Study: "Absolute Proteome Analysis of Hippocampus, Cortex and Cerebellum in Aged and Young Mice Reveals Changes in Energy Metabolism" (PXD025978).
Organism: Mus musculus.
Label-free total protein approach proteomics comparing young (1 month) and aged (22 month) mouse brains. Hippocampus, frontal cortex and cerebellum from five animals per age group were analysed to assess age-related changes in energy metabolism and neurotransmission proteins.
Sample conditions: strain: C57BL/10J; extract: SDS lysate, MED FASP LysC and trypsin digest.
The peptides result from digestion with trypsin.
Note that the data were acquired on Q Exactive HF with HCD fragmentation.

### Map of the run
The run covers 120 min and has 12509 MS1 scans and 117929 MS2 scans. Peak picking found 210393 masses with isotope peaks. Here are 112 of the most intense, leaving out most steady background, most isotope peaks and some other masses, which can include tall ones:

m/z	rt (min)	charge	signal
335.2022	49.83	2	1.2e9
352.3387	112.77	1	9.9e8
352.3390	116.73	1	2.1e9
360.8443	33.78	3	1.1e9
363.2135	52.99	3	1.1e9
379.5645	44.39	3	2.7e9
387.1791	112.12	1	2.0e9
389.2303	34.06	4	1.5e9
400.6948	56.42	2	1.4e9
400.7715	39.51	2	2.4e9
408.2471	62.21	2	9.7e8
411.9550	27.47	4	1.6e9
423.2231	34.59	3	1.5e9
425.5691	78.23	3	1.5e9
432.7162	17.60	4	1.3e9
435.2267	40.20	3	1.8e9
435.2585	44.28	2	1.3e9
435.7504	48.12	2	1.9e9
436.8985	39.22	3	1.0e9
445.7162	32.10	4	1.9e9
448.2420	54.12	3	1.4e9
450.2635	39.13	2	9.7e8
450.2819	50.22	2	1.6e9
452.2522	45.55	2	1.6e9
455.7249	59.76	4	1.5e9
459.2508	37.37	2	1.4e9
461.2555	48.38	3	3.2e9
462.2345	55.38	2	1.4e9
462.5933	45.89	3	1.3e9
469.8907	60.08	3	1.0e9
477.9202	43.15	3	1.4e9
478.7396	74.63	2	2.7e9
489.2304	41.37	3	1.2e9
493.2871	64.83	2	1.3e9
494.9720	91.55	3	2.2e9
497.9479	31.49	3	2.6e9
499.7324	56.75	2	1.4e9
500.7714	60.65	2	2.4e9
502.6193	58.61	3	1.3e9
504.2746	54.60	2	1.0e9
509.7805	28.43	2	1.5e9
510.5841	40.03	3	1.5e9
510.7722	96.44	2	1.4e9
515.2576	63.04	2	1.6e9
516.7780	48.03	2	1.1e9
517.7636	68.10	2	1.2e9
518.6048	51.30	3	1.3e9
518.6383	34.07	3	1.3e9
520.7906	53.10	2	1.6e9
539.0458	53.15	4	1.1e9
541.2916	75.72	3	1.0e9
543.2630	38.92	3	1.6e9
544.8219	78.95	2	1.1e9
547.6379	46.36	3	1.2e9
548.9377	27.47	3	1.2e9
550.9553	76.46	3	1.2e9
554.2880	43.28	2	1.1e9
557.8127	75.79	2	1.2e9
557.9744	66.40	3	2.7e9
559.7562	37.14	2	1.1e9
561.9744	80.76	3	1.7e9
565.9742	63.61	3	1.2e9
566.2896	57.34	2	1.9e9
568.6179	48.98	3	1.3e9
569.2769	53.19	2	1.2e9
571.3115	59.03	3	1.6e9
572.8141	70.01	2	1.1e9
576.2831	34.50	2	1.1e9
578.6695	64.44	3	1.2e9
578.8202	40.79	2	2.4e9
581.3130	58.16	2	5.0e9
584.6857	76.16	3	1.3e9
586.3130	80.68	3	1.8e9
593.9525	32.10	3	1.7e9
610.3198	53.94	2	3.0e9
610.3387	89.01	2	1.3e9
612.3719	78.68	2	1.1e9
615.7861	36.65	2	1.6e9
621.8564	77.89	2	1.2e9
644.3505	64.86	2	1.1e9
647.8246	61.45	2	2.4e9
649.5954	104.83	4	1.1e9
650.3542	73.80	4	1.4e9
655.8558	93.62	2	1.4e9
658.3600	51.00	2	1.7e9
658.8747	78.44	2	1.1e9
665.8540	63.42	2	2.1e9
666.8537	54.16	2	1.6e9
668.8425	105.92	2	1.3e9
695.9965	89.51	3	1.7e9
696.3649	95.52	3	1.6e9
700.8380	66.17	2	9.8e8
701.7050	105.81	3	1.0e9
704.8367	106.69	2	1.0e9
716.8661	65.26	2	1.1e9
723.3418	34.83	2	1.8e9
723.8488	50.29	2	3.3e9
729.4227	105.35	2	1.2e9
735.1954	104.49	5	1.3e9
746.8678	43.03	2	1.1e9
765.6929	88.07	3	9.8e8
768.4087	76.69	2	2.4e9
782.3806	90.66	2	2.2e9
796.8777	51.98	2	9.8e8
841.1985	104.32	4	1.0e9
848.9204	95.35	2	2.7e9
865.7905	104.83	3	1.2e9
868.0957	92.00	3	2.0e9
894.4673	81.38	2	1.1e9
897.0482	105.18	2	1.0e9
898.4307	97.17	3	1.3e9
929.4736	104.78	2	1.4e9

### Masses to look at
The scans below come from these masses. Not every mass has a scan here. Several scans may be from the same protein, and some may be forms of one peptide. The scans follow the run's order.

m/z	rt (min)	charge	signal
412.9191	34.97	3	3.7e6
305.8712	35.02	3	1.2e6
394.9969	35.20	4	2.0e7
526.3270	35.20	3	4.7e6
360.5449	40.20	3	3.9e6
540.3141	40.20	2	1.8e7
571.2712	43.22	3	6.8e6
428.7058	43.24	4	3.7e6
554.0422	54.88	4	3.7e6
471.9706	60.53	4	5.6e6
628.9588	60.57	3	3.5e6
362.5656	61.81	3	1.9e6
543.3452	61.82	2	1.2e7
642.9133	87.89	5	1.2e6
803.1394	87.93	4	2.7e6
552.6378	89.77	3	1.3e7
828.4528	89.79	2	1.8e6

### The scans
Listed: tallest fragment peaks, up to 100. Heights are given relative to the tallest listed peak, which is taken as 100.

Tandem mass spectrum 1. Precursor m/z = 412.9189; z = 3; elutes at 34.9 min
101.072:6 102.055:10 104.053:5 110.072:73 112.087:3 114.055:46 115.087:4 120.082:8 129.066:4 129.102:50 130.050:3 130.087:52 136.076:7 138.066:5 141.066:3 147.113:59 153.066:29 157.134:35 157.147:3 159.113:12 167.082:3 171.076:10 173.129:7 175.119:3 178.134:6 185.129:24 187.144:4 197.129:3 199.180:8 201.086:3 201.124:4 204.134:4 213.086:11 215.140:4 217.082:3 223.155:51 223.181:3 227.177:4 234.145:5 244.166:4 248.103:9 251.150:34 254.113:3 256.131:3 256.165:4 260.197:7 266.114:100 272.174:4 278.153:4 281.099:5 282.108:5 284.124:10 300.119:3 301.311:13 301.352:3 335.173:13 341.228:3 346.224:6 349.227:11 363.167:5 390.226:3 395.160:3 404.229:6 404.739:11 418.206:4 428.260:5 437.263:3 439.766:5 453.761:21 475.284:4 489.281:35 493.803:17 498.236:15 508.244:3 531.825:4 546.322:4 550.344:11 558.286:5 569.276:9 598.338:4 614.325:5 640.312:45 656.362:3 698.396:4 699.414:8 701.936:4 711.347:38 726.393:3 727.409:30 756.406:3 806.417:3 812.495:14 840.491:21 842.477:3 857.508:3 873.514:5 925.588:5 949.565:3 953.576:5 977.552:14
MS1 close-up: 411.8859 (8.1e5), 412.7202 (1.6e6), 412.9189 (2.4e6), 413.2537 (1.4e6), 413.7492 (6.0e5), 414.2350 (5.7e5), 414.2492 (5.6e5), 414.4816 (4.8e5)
Shortlist:
1) HILTGREVAIK [confident, 99%]
Marked peaks: 110.07 H immonium | 147.11 y1 | 130.09 y1-NH3 | 223.16 a2 | 129.10 y1-H2O | 489.28 b9(2+) | 251.15 b2 | 453.76 b8(2+) | 493.80 y9(2+) | 977.55 b9 | 550.34 y10(2+) | 102.06 E immonium | 260.20 y2 | 404.23 b7(2+) | 346.22 b3-H2O | 873.51 y8 | 428.26 y8-H2O(2+) | 437.26 y8(2+) | 112.09 R-NH3 immonium
Another precursor seems to contribute: LAAAYGMK/2 at m/z 412.72, with 185.13 b2 | 256.17 b3 | 278.15 y2 | 335.17 y3 | 498.24 y4 | 569.28 y5 | 640.31 y6 | 711.35 y7

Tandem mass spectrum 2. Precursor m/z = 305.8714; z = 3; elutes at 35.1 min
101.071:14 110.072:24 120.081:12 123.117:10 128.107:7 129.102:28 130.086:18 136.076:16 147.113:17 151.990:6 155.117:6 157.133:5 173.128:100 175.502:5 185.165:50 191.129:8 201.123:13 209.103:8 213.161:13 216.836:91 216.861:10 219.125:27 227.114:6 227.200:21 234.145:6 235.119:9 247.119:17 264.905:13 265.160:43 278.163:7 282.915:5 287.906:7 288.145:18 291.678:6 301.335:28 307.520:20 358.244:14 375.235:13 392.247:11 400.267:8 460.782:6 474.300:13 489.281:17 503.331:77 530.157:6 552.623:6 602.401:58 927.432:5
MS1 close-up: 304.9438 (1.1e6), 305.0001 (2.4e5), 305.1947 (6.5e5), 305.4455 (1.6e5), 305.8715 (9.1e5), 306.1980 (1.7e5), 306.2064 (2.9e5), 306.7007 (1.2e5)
Shortlist: no reliable match

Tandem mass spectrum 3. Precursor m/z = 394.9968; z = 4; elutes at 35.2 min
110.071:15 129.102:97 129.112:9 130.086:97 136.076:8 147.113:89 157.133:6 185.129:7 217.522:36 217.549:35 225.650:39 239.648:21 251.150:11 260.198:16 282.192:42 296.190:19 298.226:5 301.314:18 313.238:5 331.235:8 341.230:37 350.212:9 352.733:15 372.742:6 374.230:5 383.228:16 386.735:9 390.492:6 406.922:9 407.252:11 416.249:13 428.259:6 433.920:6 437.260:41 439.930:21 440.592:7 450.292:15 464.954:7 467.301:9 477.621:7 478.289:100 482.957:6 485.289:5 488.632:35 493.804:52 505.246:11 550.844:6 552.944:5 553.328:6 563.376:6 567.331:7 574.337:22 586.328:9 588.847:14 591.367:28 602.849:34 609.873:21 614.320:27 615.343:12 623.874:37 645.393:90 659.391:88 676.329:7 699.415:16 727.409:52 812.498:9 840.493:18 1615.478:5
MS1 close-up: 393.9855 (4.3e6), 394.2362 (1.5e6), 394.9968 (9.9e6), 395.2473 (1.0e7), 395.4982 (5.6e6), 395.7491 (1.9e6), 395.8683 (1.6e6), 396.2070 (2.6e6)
Relative to scan 1, this peptide measures about 340.22 Da heavier. Shared peaks include that scan's y1, y2, y8(2+) and y9(2+). Shifted by that mass, divided by the ion's charge: scan 1's b2 to 591.37 (b5 here), b7(2+) to 574.34 (b10(2+) here), b8(2+) to 623.87 (b11(2+) here), b9(2+) to 659.39 (b12(2+) here).
Shortlist:
1) LARHILTGREVAIK [confident, 99%]
Marked peaks: 478.29 b4 | 130.09 y1-NH3 | 129.10 y1-H2O | 147.11 y1 | 659.39 b12(2+) | 493.80 y9(2+) | 437.26 y8(2+) | 341.23 b3 | 623.87 b11(2+) | 488.63 y13(3+) | 591.37 b5 | 574.34 b10(2+) | 609.87 y11-H2O(2+) | 239.65 b4(2+) | 439.93 b12(3+) | 296.19 b5(2+) | 383.23 b10(3+) | 260.20 y2 | 450.29 a4 | 110.07 H immonium | 352.73 b6(2+) | 416.25 b11(3+) | 407.25 int(RHI) | 251.15 int(HI) | 129.11 R immonium | 386.74 y7(2+) | 331.24 y3 | 464.95 y12(3+) | 185.13 b2 | 477.62 b13(3+) | 157.13 a2 | 390.49 p-H2O(4+) | 428.26 y8-H2O(2+) | 563.38 a5 | 313.24 a3 | 485.29 y9-NH3(2+)

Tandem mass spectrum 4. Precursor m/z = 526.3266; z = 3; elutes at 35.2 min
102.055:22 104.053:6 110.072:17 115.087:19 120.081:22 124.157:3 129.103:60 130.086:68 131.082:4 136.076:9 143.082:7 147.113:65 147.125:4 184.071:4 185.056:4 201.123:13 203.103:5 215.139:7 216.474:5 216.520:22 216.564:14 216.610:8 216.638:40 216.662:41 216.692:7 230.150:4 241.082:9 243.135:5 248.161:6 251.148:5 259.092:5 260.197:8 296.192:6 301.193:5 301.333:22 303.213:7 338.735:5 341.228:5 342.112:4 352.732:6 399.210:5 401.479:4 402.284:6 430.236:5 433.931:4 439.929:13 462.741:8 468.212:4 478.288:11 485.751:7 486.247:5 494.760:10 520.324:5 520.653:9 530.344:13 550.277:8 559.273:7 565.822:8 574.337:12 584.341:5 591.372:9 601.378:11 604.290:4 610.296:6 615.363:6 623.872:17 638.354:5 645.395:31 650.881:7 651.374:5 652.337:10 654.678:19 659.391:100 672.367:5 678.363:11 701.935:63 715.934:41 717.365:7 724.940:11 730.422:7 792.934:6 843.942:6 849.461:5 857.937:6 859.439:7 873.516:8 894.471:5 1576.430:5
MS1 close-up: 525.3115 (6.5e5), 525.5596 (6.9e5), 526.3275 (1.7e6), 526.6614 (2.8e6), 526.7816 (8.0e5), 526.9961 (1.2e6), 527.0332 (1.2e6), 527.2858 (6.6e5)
Same neutral mass as scan 3, in a different charge state and at about the same time. Shared peaks include that scan's b5, b5(2+), b6(2+), b10(2+), b11(2+), b12(2+), y1 and y2.
Shortlist:
1) LARHILTGREVAIK [confident, 99%]
Marked peaks: 659.39 b12(2+) | 130.09 y1-NH3 | 147.11 y1 | 129.10 y1-H2O | 715.93 b13(2+) | 102.06 E immonium | 110.07 H immonium | 623.87 b11(2+) | 574.34 b10(2+) | 478.29 b4 | 591.37 b5 | 520.65 p-NH3(3+) | 260.20 y2 | 565.82 b10-NH3(2+) | 873.52 y8 | 650.88 b12-NH3(2+) | 296.19 b5(2+) | 615.36 b11-NH3(2+) | 352.73 b6(2+) | 520.32 p-H2O(3+) | 341.23 b3

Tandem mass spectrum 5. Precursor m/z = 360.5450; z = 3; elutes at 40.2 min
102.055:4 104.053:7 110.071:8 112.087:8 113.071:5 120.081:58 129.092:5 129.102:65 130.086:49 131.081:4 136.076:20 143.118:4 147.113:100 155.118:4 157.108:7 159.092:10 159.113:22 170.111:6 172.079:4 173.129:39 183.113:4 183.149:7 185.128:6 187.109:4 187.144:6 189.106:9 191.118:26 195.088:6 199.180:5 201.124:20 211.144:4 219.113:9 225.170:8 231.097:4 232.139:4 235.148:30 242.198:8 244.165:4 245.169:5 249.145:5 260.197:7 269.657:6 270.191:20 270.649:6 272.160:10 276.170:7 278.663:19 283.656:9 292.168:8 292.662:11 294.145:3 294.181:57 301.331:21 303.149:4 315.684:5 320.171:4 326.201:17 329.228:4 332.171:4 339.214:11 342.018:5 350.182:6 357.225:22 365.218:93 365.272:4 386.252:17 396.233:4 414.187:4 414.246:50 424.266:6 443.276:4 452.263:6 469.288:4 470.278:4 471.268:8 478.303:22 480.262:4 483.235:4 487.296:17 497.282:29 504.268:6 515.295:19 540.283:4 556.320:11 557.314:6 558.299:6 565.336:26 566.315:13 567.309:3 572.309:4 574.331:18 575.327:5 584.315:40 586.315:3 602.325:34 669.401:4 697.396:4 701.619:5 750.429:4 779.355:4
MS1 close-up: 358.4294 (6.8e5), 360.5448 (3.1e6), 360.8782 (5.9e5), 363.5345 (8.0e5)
Shortlist:
1) RISGTSIAFK [confident, 99%]
Marked peaks: 147.11 y1 | 365.22 y3 | 129.10 y1-H2O | 120.08 F immonium | 294.18 y2 | 414.25 b4 | 130.09 y1-NH3 | 584.32 b6-H2O | 173.13 int(IS-CO) | 602.33 b6 | 497.28 b5-H2O | 565.34 y5 | 191.12 int(AF-CO) | 478.30 y4 | 357.23 b3 | 270.19 b2 | 201.12 int(IS) | 515.30 b5 | 574.33 a6 | 386.25 a4 | 487.30 a5 | 339.21 b3-H2O | 292.66 b6-H2O(2+) | 272.16 int(SIA) | 219.11 int(AF) | 112.09 R-NH3 immonium | 242.20 a2 | 276.17 y2-H2O | 185.13 int(IA) | 170.11 b3-H2O(2+) | 249.15 b5-H2O(2+) | 396.23 b4-H2O | 697.40 b7-H2O | 329.23 a3 | 183.11 y3(2+)

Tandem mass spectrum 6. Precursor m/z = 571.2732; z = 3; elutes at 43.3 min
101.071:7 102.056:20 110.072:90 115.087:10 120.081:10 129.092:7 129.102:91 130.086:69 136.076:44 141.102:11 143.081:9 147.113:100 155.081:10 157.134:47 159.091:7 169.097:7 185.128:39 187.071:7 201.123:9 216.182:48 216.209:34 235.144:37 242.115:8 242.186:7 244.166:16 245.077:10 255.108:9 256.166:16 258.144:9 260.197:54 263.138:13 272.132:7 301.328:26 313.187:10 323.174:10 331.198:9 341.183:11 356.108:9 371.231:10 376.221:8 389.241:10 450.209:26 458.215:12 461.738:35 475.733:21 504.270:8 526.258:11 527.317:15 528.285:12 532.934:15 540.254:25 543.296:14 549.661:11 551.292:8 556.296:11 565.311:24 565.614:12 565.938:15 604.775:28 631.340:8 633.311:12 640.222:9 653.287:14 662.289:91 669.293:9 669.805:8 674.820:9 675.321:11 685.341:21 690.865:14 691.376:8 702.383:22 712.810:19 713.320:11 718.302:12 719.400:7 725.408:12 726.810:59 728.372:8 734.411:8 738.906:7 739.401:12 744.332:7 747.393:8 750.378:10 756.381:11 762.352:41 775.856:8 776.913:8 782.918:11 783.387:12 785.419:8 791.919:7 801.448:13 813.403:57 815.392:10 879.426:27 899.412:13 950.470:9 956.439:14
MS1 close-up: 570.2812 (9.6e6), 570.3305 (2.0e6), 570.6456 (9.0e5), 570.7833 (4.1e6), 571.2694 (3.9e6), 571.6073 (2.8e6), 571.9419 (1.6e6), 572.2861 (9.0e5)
Shortlist:
1) DRWINAGHEEDELK [confident, 99%]
Marked peaks: 147.11 y1 | 129.10 y1-H2O | 662.29 b11(2+) | 110.07 H immonium | 130.09 y1-NH3 | 726.81 b12(2+) | 813.40 b7 | 260.20 y2 | 762.35 y6 | 604.78 b10(2+) | 450.21 y7(2+) | 540.25 b9(2+) | 685.34 b5 | 475.73 b8(2+) | 102.06 E immonium | 532.93 y13(3+) | 653.29 b11-H2O(2+) | 956.44 y8 | 899.41 y7 | 633.31 y5 | 718.30 b12-NH3(2+) | 458.22 b3 | 756.38 b6 | 245.08 int(ED) | 371.23 y3-H2O | 389.24 y3 | 255.11 b2-NH3 | 950.47 b8 | 504.27 y4 | 159.09 W immonium | 242.19 y2-H2O | 272.13 b2

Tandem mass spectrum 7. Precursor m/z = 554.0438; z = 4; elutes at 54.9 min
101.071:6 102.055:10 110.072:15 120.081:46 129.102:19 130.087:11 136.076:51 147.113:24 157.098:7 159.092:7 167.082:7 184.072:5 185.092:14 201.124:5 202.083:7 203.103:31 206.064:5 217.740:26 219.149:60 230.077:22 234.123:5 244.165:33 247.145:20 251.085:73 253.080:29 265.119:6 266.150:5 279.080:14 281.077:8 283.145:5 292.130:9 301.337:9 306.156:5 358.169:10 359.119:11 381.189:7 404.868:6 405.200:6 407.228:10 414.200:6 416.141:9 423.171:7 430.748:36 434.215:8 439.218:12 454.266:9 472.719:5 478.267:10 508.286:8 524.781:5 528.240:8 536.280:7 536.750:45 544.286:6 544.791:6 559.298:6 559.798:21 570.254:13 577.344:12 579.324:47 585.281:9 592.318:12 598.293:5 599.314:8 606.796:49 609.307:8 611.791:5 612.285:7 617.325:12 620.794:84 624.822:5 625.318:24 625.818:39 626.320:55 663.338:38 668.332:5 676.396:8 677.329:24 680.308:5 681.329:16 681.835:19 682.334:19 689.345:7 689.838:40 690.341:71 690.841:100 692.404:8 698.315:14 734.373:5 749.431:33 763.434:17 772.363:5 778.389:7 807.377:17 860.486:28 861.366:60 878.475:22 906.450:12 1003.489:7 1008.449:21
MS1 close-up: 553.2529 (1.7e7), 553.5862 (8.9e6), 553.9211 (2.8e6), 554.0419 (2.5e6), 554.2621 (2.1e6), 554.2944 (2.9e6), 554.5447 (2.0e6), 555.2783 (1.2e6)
Shortlist:
1) Q(deam)RRYSDHAGPAIPSVVAYPK [fairly confident, 90%]
Marked peaks: 620.79 b11(2+) | 136.08 Y immonium | 536.75 b9(2+) | 430.75 y8(2+) | 244.17 y2 | 860.49 y8 | 677.33 b12(2+) | 147.11 y1 | 129.10 y1-H2O | 763.43 y7 | 807.38 b6 | 110.07 H immonium | 617.33 int(PSVVAY) | 130.09 y1-NH3 | 478.27 y4 | 358.17 b9(3+) | 102.06 a1 | 407.23 y3 | 454.27 int(PSVVA) | 585.28 b10(2+) | 676.40 y6 | 528.24 b9-NH3(2+) | 612.29 b11-NH3(2+) | 414.20 b11(3+) | 611.79 b11-H2O(2+) | 668.33 b12-H2O(2+) | 472.72 b7(2+)

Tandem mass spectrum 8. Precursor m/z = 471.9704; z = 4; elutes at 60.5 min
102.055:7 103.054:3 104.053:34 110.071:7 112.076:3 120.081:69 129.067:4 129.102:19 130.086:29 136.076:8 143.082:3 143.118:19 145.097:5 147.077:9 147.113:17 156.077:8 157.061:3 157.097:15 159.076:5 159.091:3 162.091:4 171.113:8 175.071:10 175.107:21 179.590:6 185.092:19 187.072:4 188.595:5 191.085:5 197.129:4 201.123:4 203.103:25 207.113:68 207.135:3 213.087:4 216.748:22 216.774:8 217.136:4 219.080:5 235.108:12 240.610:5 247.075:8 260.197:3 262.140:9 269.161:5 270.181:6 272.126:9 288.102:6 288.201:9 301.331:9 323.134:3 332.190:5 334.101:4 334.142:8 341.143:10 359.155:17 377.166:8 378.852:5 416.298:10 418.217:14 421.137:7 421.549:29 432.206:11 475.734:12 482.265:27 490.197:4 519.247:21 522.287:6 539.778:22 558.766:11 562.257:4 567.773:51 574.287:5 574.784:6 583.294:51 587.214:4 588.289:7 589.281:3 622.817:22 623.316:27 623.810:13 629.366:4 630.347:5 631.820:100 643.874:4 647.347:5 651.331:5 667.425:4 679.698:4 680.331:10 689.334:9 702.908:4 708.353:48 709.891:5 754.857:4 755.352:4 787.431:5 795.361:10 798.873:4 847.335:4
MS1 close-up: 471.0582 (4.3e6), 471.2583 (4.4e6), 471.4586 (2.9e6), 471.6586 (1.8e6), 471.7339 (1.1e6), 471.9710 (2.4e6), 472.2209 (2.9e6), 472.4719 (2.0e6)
Shortlist:
1) TTSSMDPSDMMREIRK [confident, 99%]
Marked peaks: 631.82 y10(2+) | 583.29 y9(2+) | 104.05 M immonium | 130.09 y1-NH3 | 421.55 y10(3+) | 482.27 y7(2+) | 623.32 y10-H2O(2+)+i | 203.10 b2 | 622.82 y10-H2O(2+) | 539.78 y8(2+) | 175.11 a2 | 185.09 b2-H2O | 129.10 y1-H2O | 147.11 y1 | 359.16 b4-H2O | 175.07 int(SS) | 416.30 y3 | 680.33 y11-H2O(2+) | 147.08 int(SS-CO) | 689.33 y11(2+) | 272.13 b3-H2O | 262.14 a3 | 247.08 int(MD) | 377.17 b4 | 102.06 E immonium | 421.14 int(SSMD) | 574.78 y9-NH3(2+) | 574.29 y9-H2O(2+) | 219.08 int(SM) | 191.09 int(SM-CO) | 490.20 b5-H2O | 755.35 y12(2+)+i | 213.09 int(DP) | 754.86 y12(2+) | 157.06 int(SS-H2O)

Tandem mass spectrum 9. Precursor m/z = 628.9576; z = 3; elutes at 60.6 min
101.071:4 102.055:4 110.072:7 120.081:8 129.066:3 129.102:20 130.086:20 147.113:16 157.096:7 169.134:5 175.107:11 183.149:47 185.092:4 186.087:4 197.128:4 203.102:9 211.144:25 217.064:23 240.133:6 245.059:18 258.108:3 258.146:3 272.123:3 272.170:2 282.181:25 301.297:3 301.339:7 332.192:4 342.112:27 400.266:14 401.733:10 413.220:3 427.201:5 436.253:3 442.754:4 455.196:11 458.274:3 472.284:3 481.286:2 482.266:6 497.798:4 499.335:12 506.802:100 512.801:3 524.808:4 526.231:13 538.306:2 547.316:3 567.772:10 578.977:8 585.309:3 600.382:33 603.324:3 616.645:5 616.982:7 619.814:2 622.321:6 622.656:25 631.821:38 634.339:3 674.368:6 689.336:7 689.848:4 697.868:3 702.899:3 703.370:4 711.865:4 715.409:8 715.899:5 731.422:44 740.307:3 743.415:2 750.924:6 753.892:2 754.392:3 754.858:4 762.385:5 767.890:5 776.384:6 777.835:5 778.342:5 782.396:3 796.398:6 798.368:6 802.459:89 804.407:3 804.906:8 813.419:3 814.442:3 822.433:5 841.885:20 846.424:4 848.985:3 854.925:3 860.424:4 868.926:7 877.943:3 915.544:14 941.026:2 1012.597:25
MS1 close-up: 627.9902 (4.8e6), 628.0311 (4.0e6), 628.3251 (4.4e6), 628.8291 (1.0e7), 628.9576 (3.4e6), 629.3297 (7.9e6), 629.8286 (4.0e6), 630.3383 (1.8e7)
The same neutral mass as scan 8, at another charge and at about the same time. Recurring here: scan 8's b2, y1, y7(2+), y10(2+), y11(2+) and y12(2+).
Shortlist:
1) TTSSMDPSDMMREIRK [fairly confident, 90%]
Marked peaks: 631.82 y10(2+) | 129.10 y1-H2O | 841.89 y14(2+) | 130.09 y1-NH3 | 147.11 y1 | 175.11 a2 | 203.10 b2 | 689.34 y11(2+) | 798.37 y13(2+) | 482.27 y7(2+) | 754.86 y12(2+) | 185.09 b2-H2O | 102.06 E immonium | 272.12 b3-H2O

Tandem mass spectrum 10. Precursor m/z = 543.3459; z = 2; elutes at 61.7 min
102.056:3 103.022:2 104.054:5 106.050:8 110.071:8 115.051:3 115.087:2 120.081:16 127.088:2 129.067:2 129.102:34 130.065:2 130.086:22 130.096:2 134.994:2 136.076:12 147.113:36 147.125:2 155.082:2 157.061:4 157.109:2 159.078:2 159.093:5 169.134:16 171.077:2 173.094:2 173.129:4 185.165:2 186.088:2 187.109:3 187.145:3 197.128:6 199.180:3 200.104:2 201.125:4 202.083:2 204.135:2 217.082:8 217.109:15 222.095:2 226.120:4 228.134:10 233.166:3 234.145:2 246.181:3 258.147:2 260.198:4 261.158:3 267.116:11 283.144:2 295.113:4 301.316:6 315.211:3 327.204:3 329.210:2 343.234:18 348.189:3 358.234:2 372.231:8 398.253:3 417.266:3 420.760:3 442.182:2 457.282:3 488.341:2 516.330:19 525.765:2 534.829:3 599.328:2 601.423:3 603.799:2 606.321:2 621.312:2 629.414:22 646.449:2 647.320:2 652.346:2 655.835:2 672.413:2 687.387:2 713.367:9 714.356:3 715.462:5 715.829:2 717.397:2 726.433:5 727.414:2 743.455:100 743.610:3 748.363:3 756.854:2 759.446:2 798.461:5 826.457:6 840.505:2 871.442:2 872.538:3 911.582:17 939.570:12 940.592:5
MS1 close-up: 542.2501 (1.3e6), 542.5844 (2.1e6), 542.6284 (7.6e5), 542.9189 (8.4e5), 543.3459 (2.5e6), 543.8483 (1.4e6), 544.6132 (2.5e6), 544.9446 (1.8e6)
Shortlist:
1) RFLVLNPVK [confident, 99%]
Marked peaks: 743.46 b6 | 147.11 y1 | 129.10 y1-H2O | 629.41 b5 | 130.09 y1-NH3 | 516.33 b4 | 343.23 y3 | 911.58 a8 | 120.08 F immonium | 169.13 int(PV-CO) | 939.57 b8 | 228.13 int(LN) | 372.23 b6(2+) | 197.13 int(PV) | 726.43 b6-NH3 | 715.46 a6 | 261.16 int(FL) | 315.21 b5(2+) | 246.18 y2 | 233.17 int(FL-CO) | 457.28 y4 | 534.83 p-NH3(2+) | 420.76 b7(2+) | 601.42 a5 | 417.27 b3 | 327.20 int(VLN) | 840.51 b7

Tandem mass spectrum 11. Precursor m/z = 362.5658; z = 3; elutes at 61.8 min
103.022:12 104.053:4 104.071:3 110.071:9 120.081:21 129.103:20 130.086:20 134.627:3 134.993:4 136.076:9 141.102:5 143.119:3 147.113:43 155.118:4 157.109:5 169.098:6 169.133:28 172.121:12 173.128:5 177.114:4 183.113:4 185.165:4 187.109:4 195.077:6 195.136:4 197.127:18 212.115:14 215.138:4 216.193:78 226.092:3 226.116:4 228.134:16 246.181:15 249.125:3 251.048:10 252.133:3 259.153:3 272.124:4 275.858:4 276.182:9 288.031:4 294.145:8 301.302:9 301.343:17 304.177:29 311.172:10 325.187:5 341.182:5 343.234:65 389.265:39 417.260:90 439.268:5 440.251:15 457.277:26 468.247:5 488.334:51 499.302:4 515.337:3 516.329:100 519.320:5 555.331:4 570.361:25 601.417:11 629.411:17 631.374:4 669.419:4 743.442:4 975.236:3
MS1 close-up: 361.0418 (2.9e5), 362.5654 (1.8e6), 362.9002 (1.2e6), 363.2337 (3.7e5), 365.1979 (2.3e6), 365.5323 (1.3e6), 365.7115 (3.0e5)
Same neutral mass as scan 10, in a different charge state and at about the same time. The peaks in common include that scan's b3, b4, b5, y1, y2, y3 and y4.
Shortlist:
1) RFLVLNPVK [confident, 99%]
Marked peaks: 516.33 b4 | 417.26 b3 | 343.23 y3 | 488.33 a4 | 147.11 y1 | 389.27 a3 | 304.18 b2 | 169.13 int(PV-CO) | 457.28 y4 | 570.36 y5 | 120.08 F immonium | 129.10 y1-H2O | 130.09 y1-NH3 | 197.13 int(PV) | 629.41 b5 | 228.13 int(LN) | 246.18 y2 | 440.25 y4-NH3 | 172.12 y3(2+) | 601.42 a5 | 311.17 int(NPV) | 276.18 a2 | 325.19 int(LNP) | 439.27 y4-H2O | 499.30 b4-NH3

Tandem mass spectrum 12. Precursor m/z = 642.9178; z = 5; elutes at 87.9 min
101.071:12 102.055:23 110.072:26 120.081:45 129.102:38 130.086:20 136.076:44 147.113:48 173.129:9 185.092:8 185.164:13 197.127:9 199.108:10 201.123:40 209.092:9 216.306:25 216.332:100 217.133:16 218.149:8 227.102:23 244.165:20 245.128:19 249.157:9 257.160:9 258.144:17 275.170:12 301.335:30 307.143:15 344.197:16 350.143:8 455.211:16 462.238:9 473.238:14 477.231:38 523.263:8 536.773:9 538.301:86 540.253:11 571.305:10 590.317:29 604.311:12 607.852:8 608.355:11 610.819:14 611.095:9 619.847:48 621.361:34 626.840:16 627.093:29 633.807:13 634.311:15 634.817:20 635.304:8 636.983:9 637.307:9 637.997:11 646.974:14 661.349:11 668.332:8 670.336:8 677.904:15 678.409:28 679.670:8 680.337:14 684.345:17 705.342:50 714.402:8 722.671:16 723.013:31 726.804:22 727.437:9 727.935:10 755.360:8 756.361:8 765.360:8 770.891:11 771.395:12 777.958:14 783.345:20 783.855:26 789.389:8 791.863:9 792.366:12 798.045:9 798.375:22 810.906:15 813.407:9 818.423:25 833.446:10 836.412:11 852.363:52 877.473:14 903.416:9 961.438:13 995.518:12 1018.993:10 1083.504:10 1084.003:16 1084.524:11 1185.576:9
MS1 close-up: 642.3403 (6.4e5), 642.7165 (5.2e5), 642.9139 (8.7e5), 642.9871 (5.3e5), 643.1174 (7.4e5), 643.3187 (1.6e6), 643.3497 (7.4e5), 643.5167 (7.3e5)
Shortlist:
1) DRWINAGHEEDELKPFVEPELDISDQK with an M+1 precursor [fairly confident, 90%]
Marked peaks: 705.34 y6 | 147.11 y1 | 120.08 F immonium | 477.23 y4 | 129.10 y1-H2O | 590.32 y5 | 110.07 H immonium | 818.42 y7 | 102.06 E immonium | 726.80 b12(2+) | 798.38 b20(3+)+i | 783.35 b13(2+) | 130.09 y1-NH3 | 258.14 y2-NH3 | 722.67 b18(3+) | 1084.00 b18(2+)+i | 455.21 int(VEPE) | 344.20 int(PFV) | 473.24 int(PFVE) | 101.07 Q immonium | 275.17 y2 | 540.25 b9(2+) | 571.31 b4 | 1018.99 b17(2+) | 1083.50 b18(2+) | 813.41 b7 | 257.16 y2-H2O | 798.05 b20(3+) | 679.67 b17(3+)

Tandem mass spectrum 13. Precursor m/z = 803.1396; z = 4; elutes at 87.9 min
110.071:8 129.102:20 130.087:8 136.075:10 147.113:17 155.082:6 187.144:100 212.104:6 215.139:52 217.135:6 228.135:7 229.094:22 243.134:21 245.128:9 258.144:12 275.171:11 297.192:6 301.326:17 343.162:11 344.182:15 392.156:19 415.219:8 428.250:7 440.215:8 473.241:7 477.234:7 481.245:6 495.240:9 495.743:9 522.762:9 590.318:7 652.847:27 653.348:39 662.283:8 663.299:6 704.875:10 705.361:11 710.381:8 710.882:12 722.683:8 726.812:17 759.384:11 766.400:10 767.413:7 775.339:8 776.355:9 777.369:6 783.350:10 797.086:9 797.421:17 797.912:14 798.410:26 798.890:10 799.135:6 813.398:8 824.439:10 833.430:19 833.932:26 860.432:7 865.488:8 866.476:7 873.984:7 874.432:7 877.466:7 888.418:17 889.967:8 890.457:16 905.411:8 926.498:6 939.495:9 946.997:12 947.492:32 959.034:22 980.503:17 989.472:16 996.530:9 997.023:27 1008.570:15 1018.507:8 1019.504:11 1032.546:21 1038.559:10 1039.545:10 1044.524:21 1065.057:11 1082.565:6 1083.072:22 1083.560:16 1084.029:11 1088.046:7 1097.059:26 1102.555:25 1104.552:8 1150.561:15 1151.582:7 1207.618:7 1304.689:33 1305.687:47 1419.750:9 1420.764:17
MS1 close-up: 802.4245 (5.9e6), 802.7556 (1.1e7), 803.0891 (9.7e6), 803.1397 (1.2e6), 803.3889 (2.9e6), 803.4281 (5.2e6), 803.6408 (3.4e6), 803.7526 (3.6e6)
Compared with scan 6, the neutral mass is about 1497.73 Da heavier. Shared peaks include scan 6's b7, b11(2+), b12(2+) and y1.
Shortlist:
1) DRWINAGHEEDELKPFVEPELDISDQK [fairly confident, 90%]
Marked peaks: 1044.52 y9 | 129.10 y1-H2O | 726.81 b12(2+) | 147.11 y1 | 258.14 y2-NH3 | 275.17 y2 | 783.35 b13(2+) | 798.89 p-NH3(4+) | 522.76 y9(2+) | 722.68 b18(3+) | 662.28 b11(2+) | 110.07 H immonium | 813.40 b7 | 130.09 y1-NH3 | 590.32 y5 | 477.23 y4 | 799.14 p-NH3(4+)+i

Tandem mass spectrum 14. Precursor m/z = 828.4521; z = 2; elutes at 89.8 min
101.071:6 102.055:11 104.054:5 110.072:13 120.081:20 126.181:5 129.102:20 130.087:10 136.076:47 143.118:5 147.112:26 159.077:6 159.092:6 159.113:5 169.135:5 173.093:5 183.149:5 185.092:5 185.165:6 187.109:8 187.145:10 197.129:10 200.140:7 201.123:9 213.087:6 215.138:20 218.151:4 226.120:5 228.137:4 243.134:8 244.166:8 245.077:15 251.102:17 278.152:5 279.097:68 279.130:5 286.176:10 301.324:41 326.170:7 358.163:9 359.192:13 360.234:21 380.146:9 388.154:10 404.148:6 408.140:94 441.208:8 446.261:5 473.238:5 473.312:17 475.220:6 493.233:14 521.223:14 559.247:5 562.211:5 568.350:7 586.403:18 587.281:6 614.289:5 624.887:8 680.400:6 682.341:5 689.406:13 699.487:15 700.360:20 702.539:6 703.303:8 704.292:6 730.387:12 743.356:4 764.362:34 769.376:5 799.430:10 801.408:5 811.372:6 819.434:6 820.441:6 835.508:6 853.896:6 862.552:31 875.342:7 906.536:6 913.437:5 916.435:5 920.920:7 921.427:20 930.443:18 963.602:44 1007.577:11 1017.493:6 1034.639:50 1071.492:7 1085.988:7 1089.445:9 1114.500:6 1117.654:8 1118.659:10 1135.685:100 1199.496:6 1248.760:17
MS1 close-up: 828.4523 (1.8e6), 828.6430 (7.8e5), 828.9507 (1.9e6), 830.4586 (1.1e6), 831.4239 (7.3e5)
Shortlist:
1) YDEITATYLLLGRK [confident, 99%]
Marked peaks: 1135.69 y10 | 408.14 b3 | 279.10 b2 | 1034.64 y9 | 136.08 Y immonium | 963.60 y8 | 862.55 y7 | 147.11 y1 | 360.23 y3 | 215.14 int(IT) | 129.10 y1-H2O | 586.40 y5 | 251.10 a2 | 473.31 y4 | 1248.76 y11 | 245.08 int(DE) | 699.49 y6 | 521.22 b4 | 689.41 y12(2+) | 102.06 E immonium | 187.15 int(IT-CO) | 286.18 int(ITA) | 1118.66 y10-NH3 | 197.13 int(IT-H2O) | 130.09 y1-NH3 | 380.15 a3 | 358.16 int(DEI) | 243.13 int(EI) | 624.89 y11(2+) | 568.35 y10(2+) | 680.40 y12-H2O(2+) | 173.09 int(TA)

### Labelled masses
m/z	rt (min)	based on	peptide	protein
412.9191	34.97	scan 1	HILTGREVAIK	Mark3 (or a close relative)
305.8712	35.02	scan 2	unlabelled	-
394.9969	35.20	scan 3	LARHILTGREVAIK	Mark3 (or a close relative)
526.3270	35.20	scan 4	LARHILTGREVAIK	Mark3 (or a close relative)
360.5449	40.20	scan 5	RISGTSIAFK	Mark3 (or a close relative)
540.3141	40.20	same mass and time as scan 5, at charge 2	RISGTSIAFK	Mark3 (or a close relative)
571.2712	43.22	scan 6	DRWINAGHEEDELK	Mark3
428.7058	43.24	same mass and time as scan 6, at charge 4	DRWINAGHEEDELK	Mark3
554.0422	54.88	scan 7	Q(deam)RRYSDHAGPAIPSVVAYPK	Mark3
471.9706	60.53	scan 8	TTSSMDPSDMMREIRK	Mark3
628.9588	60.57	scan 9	TTSSMDPSDMMREIRK	Mark3
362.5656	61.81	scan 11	RFLVLNPVK	Mark3
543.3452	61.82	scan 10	RFLVLNPVK	Mark3
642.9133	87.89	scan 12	DRWINAGHEEDELKPFVEPELDISDQK with an M+1 precursor	Mark3
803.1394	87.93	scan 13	DRWINAGHEEDELKPFVEPELDISDQK	Mark3
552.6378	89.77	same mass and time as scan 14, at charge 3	YDEITATYLLLGRK	Mark3
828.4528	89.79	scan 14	YDEITATYLLLGRK	Mark3

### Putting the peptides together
- Scans 1, 3, 4, 5, 6, 7, 8, 9, 10, 11, 12, 13 and 14: 9 peptides of MAP/microtubule affinity-regulating kinase 3 (Mark3, Q03141). These scans cover residues 72-85, 286-294, 304-330, 354-367, 415-434, 666-681 and 732-741 of its 753 residues. 3 of the peptides could also come from a close relative.